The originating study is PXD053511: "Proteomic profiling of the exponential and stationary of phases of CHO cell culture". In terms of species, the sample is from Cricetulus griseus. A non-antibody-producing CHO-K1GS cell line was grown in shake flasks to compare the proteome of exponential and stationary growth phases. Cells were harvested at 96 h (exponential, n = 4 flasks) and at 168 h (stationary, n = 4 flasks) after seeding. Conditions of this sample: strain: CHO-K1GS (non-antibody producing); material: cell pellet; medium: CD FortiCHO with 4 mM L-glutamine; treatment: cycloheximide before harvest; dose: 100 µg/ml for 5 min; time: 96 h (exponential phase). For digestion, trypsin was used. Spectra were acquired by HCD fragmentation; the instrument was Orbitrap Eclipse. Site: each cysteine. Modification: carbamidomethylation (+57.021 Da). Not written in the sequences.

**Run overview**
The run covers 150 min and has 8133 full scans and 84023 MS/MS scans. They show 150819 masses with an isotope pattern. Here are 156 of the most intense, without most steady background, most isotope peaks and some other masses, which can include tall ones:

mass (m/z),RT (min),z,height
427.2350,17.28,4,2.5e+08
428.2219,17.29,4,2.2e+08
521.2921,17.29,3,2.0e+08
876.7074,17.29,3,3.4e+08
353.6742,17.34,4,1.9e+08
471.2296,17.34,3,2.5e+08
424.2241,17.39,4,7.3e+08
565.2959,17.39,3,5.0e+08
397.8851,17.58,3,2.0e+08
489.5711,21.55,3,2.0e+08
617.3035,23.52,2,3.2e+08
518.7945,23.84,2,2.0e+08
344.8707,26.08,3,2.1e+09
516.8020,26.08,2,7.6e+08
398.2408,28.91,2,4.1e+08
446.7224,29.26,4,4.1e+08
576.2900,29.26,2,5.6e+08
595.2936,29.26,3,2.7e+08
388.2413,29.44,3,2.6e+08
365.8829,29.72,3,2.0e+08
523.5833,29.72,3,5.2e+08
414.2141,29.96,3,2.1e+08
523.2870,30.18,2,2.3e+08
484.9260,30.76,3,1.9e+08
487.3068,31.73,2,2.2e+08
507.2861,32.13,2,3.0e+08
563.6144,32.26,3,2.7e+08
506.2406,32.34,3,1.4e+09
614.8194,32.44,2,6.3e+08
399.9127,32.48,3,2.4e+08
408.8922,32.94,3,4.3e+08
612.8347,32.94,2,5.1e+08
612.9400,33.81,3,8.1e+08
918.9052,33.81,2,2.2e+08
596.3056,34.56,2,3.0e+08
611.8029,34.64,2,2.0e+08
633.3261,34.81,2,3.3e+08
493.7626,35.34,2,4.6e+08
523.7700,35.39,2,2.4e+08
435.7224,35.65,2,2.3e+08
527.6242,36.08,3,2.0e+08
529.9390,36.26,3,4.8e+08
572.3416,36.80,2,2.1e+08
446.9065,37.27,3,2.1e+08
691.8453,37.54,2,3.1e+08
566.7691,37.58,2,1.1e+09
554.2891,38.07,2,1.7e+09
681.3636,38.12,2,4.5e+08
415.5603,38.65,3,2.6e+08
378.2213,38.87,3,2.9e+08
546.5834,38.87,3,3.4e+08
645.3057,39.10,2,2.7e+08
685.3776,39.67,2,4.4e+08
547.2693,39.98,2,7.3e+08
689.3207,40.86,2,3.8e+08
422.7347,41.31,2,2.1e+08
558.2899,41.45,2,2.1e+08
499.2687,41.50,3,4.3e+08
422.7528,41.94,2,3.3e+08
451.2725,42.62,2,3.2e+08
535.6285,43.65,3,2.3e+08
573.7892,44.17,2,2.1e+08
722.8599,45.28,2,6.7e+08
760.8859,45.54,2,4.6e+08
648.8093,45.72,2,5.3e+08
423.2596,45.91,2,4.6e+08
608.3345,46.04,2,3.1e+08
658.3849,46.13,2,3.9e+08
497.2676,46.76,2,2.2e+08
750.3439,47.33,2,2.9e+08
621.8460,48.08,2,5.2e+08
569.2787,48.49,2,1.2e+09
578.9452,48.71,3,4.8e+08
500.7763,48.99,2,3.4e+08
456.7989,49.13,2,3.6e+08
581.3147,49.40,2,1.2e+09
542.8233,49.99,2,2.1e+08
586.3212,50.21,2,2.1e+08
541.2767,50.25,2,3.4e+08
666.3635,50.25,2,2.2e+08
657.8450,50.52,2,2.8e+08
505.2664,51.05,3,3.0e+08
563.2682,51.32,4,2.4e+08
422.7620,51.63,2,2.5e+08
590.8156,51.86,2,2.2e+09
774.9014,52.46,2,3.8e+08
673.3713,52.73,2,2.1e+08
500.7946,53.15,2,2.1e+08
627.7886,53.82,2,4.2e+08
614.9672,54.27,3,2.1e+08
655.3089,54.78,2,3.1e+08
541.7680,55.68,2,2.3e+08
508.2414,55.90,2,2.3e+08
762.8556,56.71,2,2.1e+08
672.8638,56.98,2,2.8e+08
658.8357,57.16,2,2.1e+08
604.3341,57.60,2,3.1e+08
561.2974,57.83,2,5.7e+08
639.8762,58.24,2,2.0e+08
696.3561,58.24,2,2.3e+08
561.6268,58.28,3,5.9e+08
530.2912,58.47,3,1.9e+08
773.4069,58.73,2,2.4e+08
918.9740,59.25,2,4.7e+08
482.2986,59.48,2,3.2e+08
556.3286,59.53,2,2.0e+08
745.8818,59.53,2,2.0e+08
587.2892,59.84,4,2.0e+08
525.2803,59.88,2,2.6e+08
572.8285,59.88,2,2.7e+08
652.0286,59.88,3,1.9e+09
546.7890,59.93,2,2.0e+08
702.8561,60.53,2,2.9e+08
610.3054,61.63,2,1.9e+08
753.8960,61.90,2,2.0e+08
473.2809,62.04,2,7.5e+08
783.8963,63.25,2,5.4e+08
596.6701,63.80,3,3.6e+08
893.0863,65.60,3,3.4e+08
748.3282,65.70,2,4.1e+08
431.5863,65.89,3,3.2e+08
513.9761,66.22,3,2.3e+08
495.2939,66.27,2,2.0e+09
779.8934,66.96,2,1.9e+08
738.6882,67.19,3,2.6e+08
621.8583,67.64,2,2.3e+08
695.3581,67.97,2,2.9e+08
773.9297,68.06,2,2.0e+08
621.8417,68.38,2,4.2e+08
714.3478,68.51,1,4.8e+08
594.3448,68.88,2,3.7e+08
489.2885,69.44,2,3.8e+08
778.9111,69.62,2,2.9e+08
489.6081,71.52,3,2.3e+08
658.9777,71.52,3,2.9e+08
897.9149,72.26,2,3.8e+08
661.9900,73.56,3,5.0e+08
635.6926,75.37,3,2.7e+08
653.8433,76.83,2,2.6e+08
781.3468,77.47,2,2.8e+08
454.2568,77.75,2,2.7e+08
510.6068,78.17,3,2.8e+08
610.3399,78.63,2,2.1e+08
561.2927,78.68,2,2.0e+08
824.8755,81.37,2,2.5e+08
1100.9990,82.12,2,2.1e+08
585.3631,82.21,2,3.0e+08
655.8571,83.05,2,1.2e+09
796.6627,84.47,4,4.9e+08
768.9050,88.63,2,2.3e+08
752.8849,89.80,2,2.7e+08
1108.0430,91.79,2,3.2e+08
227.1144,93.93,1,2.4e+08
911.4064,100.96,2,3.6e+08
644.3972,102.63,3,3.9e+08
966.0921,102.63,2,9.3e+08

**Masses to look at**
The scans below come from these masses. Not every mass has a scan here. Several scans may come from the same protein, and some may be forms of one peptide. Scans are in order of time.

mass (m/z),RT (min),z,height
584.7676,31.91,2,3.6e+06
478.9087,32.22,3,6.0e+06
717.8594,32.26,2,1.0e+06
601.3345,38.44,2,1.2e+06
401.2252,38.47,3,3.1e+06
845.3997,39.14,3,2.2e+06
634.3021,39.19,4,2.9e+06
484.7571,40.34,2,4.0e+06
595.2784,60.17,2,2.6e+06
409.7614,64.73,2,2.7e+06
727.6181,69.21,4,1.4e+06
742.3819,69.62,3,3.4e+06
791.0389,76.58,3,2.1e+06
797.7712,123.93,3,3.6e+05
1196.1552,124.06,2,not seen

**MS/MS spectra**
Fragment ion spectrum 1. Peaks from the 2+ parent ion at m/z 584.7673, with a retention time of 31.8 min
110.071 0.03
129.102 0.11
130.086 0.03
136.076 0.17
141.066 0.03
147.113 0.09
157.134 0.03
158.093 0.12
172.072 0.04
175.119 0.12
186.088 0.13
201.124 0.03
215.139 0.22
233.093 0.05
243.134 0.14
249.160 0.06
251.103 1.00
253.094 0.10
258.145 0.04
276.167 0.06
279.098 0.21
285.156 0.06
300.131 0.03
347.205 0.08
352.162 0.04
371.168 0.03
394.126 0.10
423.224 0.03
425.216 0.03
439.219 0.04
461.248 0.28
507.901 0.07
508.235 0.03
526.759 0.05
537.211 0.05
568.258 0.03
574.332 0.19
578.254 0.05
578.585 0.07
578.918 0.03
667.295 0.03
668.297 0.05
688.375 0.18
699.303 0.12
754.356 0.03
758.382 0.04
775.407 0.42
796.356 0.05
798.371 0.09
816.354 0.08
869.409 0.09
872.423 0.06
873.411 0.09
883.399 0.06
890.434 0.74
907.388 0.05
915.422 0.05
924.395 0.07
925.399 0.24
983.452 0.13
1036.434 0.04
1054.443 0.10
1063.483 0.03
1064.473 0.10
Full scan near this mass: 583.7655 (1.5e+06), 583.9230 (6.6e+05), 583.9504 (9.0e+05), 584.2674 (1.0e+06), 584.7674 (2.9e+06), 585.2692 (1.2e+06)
Candidate: DYDSNLNATR (secure)
Source protein: Inositol 1,4,5-trisphosphate receptor (A0A8C2LFY5)
Peak assignments: 136.076: imm. Y | 158.093: y1-17 | 175.119: y1 | 186.088: int. NA | 251.103: a2 | 276.167: y2 | 279.098: b2 | 347.205: y3 | 394.126: b3 | 461.248: y4 | 574.332: y5 | 688.375: y6 | 758.382: y7-17 | 775.407: y7 | 872.423: y8-18 | 873.411: y8-17 | 890.434: y8

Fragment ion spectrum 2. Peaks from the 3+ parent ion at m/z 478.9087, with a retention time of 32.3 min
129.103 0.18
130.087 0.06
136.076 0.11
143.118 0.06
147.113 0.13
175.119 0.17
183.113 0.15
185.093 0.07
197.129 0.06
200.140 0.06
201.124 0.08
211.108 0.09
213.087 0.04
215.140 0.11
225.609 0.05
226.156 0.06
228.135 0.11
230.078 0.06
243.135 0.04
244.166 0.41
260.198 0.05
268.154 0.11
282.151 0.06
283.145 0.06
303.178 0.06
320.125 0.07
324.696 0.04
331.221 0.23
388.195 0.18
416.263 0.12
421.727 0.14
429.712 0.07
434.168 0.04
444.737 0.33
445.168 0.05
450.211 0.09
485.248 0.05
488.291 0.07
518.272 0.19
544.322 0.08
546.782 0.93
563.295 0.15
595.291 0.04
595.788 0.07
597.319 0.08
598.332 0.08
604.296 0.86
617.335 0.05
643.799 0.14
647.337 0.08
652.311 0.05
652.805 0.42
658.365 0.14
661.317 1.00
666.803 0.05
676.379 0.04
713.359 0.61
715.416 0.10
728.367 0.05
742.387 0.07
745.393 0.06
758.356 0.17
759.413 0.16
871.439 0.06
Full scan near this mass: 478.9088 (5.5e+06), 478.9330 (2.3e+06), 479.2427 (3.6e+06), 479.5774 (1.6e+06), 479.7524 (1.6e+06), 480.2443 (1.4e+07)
Candidate: LNDGFISQNDRR (secure)
Source protein: Inositol 1,4,5-trisphosphate receptor (A0A8C2LFY5)
Peak assignments: 175.119: y1 | 183.113: int. IS-18 | 200.140: a2 | 201.124: int. IS | 211.108: b2-17 | 228.135: b2 | 230.078: int. ND | 320.125: int. DGF | 331.221: y2 | 388.195: y6^2 | 434.168: int. NDGF | 444.737: y7^2 | 445.168: int. SQND | 518.272: y8^2 | 546.782: y9^2 | 595.291: y10-18^2 | 595.788: y10-17^2 | 604.296: y10^2 | 652.311: y11-18^2 | 652.805: y11-17^2 | 661.317: y11^2 | 758.356: y6-17 | 871.439: y7-17

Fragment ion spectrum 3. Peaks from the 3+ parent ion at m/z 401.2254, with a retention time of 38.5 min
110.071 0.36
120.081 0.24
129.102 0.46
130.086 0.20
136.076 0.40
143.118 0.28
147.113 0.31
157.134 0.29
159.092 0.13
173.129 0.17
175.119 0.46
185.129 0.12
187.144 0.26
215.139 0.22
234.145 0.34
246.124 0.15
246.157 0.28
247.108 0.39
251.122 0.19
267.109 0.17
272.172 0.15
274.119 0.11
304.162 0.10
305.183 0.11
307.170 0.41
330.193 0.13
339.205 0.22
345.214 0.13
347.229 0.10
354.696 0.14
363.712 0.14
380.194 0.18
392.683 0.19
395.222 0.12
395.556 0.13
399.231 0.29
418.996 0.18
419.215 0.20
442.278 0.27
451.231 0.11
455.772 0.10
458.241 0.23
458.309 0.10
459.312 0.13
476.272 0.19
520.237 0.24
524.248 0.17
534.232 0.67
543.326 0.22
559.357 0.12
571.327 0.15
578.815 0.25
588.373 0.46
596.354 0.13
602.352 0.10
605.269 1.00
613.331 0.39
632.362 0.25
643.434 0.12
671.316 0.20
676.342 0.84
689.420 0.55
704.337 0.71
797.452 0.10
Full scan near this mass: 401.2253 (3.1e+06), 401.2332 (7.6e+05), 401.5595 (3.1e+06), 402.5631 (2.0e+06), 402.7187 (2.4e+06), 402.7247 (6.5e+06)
Candidate: QYLAIHEISK (secure)
Source protein: Inositol 1,4,5-trisphosphate receptor (A0A8C2LFY5)
Peak assignments: 110.071: imm. H | 129.102: y1-18 | 130.086: y1-17 | 136.076: imm. Y | 147.113: y1 | 234.145: y2 | 274.119: b2-18 | 307.170: y5^2 | 347.229: y3 | 354.696: b6-18^2 | 363.712: y6^2 | 380.194: int. IHE | 395.222: prec-18^3 | 395.556: prec-18^3 M+1 | 399.231: y7^2 | 419.215: b7-18^2 | 451.231: int. AIHE | 455.772: y8^2 | 458.241: b4-18 | 476.272: y4 | 571.327: b5-18 | 613.331: y5 | 797.452: y7

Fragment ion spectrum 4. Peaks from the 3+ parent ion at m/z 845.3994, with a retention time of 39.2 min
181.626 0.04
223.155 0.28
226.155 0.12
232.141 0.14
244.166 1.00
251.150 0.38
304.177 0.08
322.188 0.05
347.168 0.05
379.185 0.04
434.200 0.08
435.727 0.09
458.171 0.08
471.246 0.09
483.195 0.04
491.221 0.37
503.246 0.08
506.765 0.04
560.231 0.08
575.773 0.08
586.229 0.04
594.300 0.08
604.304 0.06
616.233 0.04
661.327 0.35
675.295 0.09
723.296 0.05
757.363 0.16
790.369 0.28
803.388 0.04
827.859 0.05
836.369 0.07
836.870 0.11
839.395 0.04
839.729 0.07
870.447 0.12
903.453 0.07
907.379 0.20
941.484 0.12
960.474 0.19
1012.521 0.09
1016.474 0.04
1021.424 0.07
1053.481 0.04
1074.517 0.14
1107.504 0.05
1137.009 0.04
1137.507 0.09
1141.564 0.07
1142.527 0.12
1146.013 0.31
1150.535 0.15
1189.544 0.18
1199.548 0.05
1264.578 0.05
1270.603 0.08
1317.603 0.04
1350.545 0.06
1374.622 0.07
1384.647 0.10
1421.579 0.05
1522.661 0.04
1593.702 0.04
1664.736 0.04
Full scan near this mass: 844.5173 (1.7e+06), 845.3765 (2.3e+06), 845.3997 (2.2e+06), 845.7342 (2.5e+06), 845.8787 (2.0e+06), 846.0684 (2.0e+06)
Candidate: HLATGNYLAAEENPSYKGDGSDPK (secure)
Source protein: Inositol 1,4,5-trisphosphate receptor (A0A8C2LFY5)
Peak assignments: 223.155: a2 | 226.155: y2-18 | 244.166: y2 | 251.150: b2 | 304.177: b3-18 | 322.188: b3 | 379.185: b7^2 | 435.727: b8^2 | 471.246: b9^2 | 503.246: y5 | 506.765: b10^2 | 575.773: y11^2 | 594.300: b6 | 675.295: y7 | 757.363: b7 | 803.388: y8 | 839.395: prec-18^3 | 839.729: prec-17^3 | 870.447: b8 | 941.484: b9 | 1012.521: b10 | 1016.474: b19^2 | 1053.481: y10 | 1137.009: b22-18^2 | 1137.507: b22-17^2 | 1141.564: b11 | 1142.527: y22^2 | 1146.013: b22^2 | 1150.535: y11 | 1264.578: y12 | 1270.603: b12 | 1384.647: b13 | 1522.661: y14 | 1593.702: y15 | 1664.736: y16
Likely also present: GGGGSGQDNGLEGLGSDGR (2+), giving 232.141: y2 | 347.168: y3 | 434.200: y4 | 491.221: y5 | 604.304: y6 | 616.233: b8 | 661.327: y7 | 790.369: y8 | 903.453: y9 | 960.474: y10 | 1074.517: y11 | 1189.544: y12 | 1317.603: y13 | 1374.622: y14

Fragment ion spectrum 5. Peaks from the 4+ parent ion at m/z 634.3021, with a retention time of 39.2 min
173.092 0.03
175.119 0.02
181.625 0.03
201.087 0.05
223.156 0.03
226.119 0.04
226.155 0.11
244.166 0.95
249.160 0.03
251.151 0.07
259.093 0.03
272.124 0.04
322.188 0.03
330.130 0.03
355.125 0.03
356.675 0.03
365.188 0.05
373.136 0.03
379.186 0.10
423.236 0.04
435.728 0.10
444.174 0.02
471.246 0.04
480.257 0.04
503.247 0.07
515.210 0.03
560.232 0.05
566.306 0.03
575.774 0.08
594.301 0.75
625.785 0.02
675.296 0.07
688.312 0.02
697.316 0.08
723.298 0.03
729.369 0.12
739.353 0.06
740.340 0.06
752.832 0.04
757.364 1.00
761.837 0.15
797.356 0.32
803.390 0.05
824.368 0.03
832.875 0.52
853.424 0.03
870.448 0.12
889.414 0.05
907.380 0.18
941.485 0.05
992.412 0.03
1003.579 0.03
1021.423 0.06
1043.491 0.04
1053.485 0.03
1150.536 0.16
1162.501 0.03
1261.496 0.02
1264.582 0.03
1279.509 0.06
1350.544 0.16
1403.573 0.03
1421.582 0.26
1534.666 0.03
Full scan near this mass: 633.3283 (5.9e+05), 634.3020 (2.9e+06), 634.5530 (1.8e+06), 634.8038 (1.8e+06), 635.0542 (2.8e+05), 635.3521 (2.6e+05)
Same neutral mass as scan 4, at another charge and at about the same time. Recurring here: scan 4's y2, y5, y7, y8, y10, y11, y11^2 and y12.
Candidate: HLATGNYLAAEENPSYKGDGSDPK (secure)
Source protein: Inositol 1,4,5-trisphosphate receptor (A0A8C2LFY5)
Peak assignments: 173.092: int. AT | 201.087: int. AE | 223.156: a2 | 226.155: y2-18 | 244.166: y2 | 251.151: b2 | 259.093: int. EE | 272.124: int. AAE | 322.188: b3 | 330.130: int. AEE | 355.125: int. EEN-18 | 373.136: int. EEN | 379.186: b7^2 | 423.236: b4 | 435.728: b8^2 | 444.174: int. AEEN | 471.246: b9^2 | 480.257: b5 | 503.247: y5 | 566.306: a6 | 575.774: y11^2 | 594.301: b6 | 675.296: y7 | 688.312: y13-18^2 | 697.316: y13^2 | 729.369: a7 | 739.353: b7-18 | 740.340: b7-17 | 752.832: y14-18^2 | 757.364: b7 | 761.837: y14^2 | 797.356: y15^2 | 803.390: y8 | 824.368: y16-17^2 | 832.875: y16^2 | 853.424: b8-17 | 870.448: b8 | 889.414: y17^2 | 941.485: b9 | 1053.485: y10 | 1150.536: y11 | 1264.582: y12

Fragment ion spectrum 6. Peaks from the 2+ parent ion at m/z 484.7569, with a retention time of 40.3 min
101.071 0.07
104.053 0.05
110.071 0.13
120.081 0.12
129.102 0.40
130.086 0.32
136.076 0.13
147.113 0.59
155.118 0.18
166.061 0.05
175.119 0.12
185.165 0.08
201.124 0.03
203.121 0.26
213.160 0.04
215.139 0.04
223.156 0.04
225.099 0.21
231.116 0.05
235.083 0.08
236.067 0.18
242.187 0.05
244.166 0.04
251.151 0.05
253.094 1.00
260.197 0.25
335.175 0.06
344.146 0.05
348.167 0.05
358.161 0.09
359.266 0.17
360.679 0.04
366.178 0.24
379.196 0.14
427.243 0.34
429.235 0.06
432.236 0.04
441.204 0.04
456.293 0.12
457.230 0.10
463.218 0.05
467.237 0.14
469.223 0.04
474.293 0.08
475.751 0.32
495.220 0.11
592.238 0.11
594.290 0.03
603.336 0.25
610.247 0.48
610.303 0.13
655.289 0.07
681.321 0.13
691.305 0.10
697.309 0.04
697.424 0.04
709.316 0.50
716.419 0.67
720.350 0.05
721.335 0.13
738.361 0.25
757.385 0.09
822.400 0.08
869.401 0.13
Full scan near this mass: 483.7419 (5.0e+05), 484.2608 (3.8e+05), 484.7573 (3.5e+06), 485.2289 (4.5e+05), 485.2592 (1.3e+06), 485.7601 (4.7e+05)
Candidate: DHLEDVLK (secure)
Source protein: Inositol 1,4,5-trisphosphate receptor (A0A8C2LFY5)
Peak assignments: 110.071: imm. H | 129.102: y1-18 | 130.086: y1-17 | 147.113: y1 | 185.165: int. VL-28 | 213.160: int. VL | 223.156: int. HL-28 | 225.099: a2 | 235.083: b2-18 | 242.187: y2-18 | 251.151: int. HL | 253.094: b2 | 260.197: y2 | 344.146: int. EDV | 348.167: b3-18 | 358.161: int. LED | 359.266: y3 | 366.178: b3 | 427.243: y7^2 | 457.230: int. LEDV | 474.293: y4 | 475.751: prec-18^2 | 495.220: b4 | 592.238: b5-18 | 603.336: y5 | 610.247: b5 | 681.321: a6 | 691.305: b6-18 | 709.316: b6 | 716.419: y6 | 822.400: b7
Likely also present: VMQFQGMK (2+), giving 231.116: b2 | 335.175: y3 | 610.303: y5 | 738.361: y6 | 869.401: y7

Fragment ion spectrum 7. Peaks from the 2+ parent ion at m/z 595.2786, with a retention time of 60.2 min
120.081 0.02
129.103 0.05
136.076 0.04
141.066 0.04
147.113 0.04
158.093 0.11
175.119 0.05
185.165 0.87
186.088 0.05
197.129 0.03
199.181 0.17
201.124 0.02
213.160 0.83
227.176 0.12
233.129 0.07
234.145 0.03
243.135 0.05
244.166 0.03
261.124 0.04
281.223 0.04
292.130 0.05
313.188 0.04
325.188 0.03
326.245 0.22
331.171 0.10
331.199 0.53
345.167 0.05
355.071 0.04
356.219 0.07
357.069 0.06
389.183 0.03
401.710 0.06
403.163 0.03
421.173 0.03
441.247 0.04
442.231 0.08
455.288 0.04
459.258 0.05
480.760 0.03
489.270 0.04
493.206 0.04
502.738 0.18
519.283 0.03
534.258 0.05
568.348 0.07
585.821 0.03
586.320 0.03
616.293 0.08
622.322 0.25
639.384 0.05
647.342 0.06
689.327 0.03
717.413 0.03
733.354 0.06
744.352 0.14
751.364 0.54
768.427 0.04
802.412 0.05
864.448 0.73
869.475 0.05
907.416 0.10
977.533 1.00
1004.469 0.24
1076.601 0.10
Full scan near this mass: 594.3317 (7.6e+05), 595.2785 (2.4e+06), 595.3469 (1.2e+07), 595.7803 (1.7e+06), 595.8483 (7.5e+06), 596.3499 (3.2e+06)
Candidate: NAPYQYMFR (probable)
Source protein: Inositol 1,4,5-trisphosphate receptor (A0A8C2LFY5)
Peak assignments: 120.081: imm. F | 136.076: imm. Y | 158.093: a2 | 175.119: y1 | 186.088: b2 | 502.738: y7^2 | 616.293: y4 | 744.352: y5 | 907.416: y6 | 1004.469: y7
Likely also present: IVILEYQPSK (2+), giving 147.113: y1 | 213.160: b2 | 234.145: y2 | 326.245: b3 | 331.199: y3 | 459.258: y4 | 622.322: y5 | 751.364: y6 | 864.448: y7 | 977.533: y8 | 1076.601: y9

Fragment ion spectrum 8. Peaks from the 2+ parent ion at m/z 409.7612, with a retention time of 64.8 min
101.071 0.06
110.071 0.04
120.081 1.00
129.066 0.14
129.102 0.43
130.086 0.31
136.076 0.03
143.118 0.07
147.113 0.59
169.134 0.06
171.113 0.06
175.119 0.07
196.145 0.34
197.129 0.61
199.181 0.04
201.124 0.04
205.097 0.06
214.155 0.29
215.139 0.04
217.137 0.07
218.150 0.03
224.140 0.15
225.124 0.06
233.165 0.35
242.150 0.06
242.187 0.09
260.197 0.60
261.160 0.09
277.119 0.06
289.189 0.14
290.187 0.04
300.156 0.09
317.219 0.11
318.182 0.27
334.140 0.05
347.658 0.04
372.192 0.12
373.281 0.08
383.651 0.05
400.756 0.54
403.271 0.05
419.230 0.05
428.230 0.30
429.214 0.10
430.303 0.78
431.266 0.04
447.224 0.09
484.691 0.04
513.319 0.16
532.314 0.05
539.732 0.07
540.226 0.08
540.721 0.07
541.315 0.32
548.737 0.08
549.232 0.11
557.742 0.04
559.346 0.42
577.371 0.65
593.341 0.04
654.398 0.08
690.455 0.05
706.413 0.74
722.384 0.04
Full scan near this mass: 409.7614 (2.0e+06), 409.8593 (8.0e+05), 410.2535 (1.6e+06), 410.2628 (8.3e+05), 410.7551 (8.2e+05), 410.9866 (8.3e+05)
Candidate: QIFGILK (secure)
Source protein: Inositol 1,4,5-trisphosphate receptor (A0A8C2LFY5)
Peak assignments: 101.071: a1 | 120.081: imm. F | 129.102: y1-18 | 130.086: y1-17 | 143.118: int. GI-28 | 147.113: y1 | 171.113: int. GI | 205.097: int. FG | 214.155: a2 | 224.140: b2-18 | 225.124: b2-17 | 233.165: int. IF-28 | 242.150: b2 | 242.187: y2-18 | 260.197: y2 | 261.160: int. IF | 289.189: y5^2 | 318.182: int. IFG | 372.192: b3-17 | 373.281: y3 | 400.756: prec-18^2 | 428.230: b4-18 | 429.214: b4-17 | 430.303: y4 | 431.266: int. IFGI | 541.315: b5-18 | 577.371: y5 | 654.398: b6-18 | 690.455: y6

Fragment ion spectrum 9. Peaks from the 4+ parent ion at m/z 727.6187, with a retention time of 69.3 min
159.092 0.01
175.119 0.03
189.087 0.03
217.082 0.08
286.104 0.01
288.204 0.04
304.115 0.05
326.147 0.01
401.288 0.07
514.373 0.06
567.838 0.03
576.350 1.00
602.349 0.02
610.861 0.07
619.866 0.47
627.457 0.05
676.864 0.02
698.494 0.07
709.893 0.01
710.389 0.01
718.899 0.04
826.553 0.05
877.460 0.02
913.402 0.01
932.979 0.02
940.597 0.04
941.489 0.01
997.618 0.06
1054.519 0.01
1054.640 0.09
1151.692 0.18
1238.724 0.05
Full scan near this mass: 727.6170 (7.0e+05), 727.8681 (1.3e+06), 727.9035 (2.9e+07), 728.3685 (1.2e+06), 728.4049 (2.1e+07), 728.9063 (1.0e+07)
Candidate: HLCTNTWIQSTNVPIDVEEERPIR (probable)
Source protein: Inositol 1,4,5-trisphosphate receptor (A0A8C2LFY5)
Peak assignments: 159.092: imm. W | 175.119: y1 | 288.204: y2 | 676.864: y11^2 | 877.460: y15^2 | 913.402: b7 | 932.979: y16-17^2 | 941.489: y16^2
Likely also present: SESPGGNQALLLLR (2+), giving 217.082: b2 | 304.115: b3 | 401.288: y3 | 514.373: y4 | 627.457: y5 | 698.494: y6 | 826.553: y7 | 940.597: y8 | 997.618: y9 | 1054.519: b11 | 1054.640: y10 | 1151.692: y11 | 1238.724: y12

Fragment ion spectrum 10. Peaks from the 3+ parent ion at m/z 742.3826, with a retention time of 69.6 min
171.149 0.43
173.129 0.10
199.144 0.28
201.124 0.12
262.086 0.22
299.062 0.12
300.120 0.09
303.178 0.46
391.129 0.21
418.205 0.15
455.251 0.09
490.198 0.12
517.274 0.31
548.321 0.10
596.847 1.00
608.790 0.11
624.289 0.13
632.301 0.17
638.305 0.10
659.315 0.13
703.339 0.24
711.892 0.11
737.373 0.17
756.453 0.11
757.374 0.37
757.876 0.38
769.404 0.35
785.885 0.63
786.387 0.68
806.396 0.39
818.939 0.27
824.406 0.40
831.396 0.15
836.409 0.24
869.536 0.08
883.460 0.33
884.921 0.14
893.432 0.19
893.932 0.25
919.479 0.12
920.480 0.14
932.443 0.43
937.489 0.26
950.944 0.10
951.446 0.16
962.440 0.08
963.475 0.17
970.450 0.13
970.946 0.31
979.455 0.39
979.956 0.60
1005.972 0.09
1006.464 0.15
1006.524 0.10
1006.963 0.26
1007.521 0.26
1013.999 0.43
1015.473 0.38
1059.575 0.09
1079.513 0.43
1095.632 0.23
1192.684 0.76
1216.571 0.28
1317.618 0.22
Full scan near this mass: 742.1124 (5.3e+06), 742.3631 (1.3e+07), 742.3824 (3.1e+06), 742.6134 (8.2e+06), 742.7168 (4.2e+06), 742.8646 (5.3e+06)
Candidate: VVTCEVDTEPPELGRPLWK (secure)
Source protein: Catechol O-methyltransferase domain-containing protein 1 (Comtd1, G3GWR3)
Peak assignments: 171.149: a2 | 199.144: b2 | 391.129: int. TCE | 490.198: int. VTCE | 548.321: y9^2 | 596.847: y10^2 | 711.892: y12^2 | 756.453: y6 | 769.404: y13^2 | 818.939: y14^2 | 869.536: y7 | 883.460: y15^2 | 963.475: y16^2 | 1013.999: y17^2 | 1095.632: y9 | 1192.684: y10
Likely also present: APHNGFLSLAGDNTGPVTHFTQADVDAGR (4+), giving 303.178: y3 | 418.205: y4 | 517.274: y5 | 624.289: b6 | 632.301: y6 | 703.339: y7 | 737.373: b7 | 824.406: b8 | 831.396: y8 | 932.443: y9 | 937.489: b9 | 1079.513: y10 | 1216.571: y11 | 1317.618: y12

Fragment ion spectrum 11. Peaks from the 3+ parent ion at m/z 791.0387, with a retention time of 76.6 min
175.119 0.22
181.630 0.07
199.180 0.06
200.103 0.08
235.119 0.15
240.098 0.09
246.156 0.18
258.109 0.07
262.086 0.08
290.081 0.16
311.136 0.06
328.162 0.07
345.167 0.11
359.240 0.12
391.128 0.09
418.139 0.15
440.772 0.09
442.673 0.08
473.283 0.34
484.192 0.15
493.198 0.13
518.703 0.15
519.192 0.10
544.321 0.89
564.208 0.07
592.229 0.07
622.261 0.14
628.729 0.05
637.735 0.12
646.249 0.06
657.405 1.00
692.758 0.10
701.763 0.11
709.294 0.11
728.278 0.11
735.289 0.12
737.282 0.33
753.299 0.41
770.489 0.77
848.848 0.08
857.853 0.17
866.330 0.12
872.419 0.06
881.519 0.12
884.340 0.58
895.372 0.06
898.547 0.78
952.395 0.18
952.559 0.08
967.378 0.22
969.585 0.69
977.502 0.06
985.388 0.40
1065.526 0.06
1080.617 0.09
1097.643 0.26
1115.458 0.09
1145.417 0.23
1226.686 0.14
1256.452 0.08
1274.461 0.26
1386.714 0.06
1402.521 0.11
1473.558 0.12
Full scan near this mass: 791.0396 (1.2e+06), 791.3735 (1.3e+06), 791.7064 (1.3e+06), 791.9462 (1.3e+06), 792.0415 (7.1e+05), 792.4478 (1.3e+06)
Candidate: HPQGDSMMTCEQAQLLANLAR (secure)
Source protein: Catechol O-methyltransferase domain-containing protein 1 (Comtd1, G3GWR3)
Peak assignments: 175.119: y1 | 200.103: int. QA | 235.119: b2 | 240.098: int. EQ-18 | 246.156: y2 | 258.109: int. EQ | 262.086: int. TC | 290.081: int. CE | 328.162: int. QAQ | 345.167: b3-18 | 359.240: y3 | 391.128: int. TCE | 418.139: int. CEQ | 442.673: b8^2 | 473.283: y4 | 484.192: b9-18^2 | 493.198: b9^2 | 544.321: y5 | 564.208: b10-18^2 | 622.261: b6 | 628.729: b11-18^2 | 637.735: b11^2 | 657.405: y6 | 692.758: b12-18^2 | 701.763: b12^2 | 728.278: b13-18^2 | 735.289: b7-18 | 737.282: b13^2 | 753.299: b7 | 770.489: y7 | 848.848: b15-18^2 | 857.853: b15^2 | 866.330: b8-18 | 881.519: y8-17 | 884.340: b8 | 898.547: y8 | 952.559: y9-17 | 967.378: b9-18 | 969.585: y9 | 985.388: b9 | 1080.617: y10-17 | 1097.643: y10 | 1145.417: b10 | 1226.686: y11 | 1256.452: b11-18 | 1274.461: b11 | 1386.714: y12 | 1402.521: b12 | 1473.558: b13

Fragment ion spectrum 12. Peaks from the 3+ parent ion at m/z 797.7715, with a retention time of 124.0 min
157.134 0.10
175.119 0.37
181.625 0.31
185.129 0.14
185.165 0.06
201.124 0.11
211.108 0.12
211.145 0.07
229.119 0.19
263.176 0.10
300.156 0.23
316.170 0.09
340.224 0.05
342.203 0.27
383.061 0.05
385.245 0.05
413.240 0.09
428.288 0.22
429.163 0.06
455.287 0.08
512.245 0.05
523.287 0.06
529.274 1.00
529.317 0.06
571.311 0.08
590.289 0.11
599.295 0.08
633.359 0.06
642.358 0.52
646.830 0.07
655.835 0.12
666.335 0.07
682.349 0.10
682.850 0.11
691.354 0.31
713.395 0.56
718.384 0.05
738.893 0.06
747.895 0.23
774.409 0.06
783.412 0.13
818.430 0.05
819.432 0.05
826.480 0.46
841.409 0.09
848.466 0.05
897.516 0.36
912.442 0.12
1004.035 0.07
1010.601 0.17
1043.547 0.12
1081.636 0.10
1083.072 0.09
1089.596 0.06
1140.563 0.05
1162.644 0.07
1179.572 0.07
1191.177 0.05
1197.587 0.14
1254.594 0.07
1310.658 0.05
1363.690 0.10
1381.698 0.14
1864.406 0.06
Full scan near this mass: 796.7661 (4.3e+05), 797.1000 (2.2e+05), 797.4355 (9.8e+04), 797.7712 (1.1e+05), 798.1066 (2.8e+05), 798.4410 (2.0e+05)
Candidate: ALDLGTFTGYSALALALALPEAGR (secure)
Source protein: Catechol O-methyltransferase domain-containing protein 1 (Comtd1, G3GWR3)
Peak assignments: 157.134: a2 | 175.119: y1 | 185.129: b2 | 201.124: int. LD-28 | 211.145: int. LP | 229.119: int. LD | 300.156: b3 | 342.203: int. LDL | 385.245: a4 | 413.240: b4 | 512.245: y5-17 | 529.274: y5 | 571.311: b6 | 642.358: y6 | 713.395: y7 | 718.384: b7 | 819.432: b8 | 826.480: y8 | 897.516: y9 | 1010.601: y10 | 1081.636: y11 | 1179.572: b12-18 | 1197.587: b12 | 1310.658: b13 | 1363.690: b14-18 | 1381.698: b14

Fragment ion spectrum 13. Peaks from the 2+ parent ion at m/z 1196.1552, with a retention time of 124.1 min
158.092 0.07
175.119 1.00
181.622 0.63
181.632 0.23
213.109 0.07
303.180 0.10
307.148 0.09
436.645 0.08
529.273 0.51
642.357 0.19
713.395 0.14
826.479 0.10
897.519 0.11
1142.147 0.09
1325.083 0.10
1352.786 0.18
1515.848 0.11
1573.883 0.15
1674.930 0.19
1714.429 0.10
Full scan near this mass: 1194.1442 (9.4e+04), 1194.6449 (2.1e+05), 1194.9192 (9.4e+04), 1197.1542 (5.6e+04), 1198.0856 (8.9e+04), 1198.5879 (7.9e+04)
The same neutral mass as scan 12, at another charge and at about the same time. The peaks in common include scan 12's y1, y5, y6, y7, y8 and y9.
Candidate: ALDLGTFTGYSALALALALPEAGR (probable)
Source protein: Catechol O-methyltransferase domain-containing protein 1 (Comtd1, G3GWR3)
Peak assignments: 158.092: y1-17 | 175.119: y1 | 303.180: y3 | 529.273: y5 | 642.357: y6 | 713.395: y7 | 826.479: y8 | 897.519: y9 | 1352.786: y14 | 1515.848: y15

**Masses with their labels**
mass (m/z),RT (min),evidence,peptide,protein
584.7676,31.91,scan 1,DYDSNLNATR,"Inositol 1,4,5-trisphosphate receptor (A0A8C2LFY5)"
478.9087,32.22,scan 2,LNDGFISQNDRR,"Inositol 1,4,5-trisphosphate receptor (A0A8C2LFY5)"
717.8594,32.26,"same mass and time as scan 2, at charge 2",LNDGFISQNDRR,"Inositol 1,4,5-trisphosphate receptor (A0A8C2LFY5)"
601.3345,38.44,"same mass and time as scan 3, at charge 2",QYLAIHEISK,"Inositol 1,4,5-trisphosphate receptor (A0A8C2LFY5)"
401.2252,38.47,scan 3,QYLAIHEISK,"Inositol 1,4,5-trisphosphate receptor (A0A8C2LFY5)"
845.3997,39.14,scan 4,HLATGNYLAAEENPSYKGDGSDPK,"Inositol 1,4,5-trisphosphate receptor (A0A8C2LFY5)"
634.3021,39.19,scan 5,HLATGNYLAAEENPSYKGDGSDPK,"Inositol 1,4,5-trisphosphate receptor (A0A8C2LFY5)"
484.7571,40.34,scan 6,DHLEDVLK,"Inositol 1,4,5-trisphosphate receptor (A0A8C2LFY5)"
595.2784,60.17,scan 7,NAPYQYMFR,"Inositol 1,4,5-trisphosphate receptor (A0A8C2LFY5)"
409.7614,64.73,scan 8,QIFGILK,"Inositol 1,4,5-trisphosphate receptor (A0A8C2LFY5)"
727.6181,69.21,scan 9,HLCTNTWIQSTNVPIDVEEERPIR,"Inositol 1,4,5-trisphosphate receptor (A0A8C2LFY5)"
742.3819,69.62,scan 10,VVTCEVDTEPPELGRPLWK,Comtd1
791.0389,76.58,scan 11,HPQGDSMMTCEQAQLLANLAR,Comtd1
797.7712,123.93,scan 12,ALDLGTFTGYSALALALALPEAGR,Comtd1
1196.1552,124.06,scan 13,ALDLGTFTGYSALALALALPEAGR,Comtd1

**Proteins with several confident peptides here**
- Scans 1, 2, 3, 4, 5, 6, 7, 8 and 9: 8 peptides of Inositol 1,4,5-trisphosphate receptor (A0A8C2LFY5). These scans cover residues 229-236, 308-331, 393-416, 461-472, 519-525, 548-556, 746-755 and 816-825 of its 2672 residues.
- Scans 10, 11, 12 and 13: 3 peptides of Catechol O-methyltransferase domain-containing protein 1 (Comtd1, G3GWR3). These scans cover residues 79-99 and 106-148 of its 262 residues.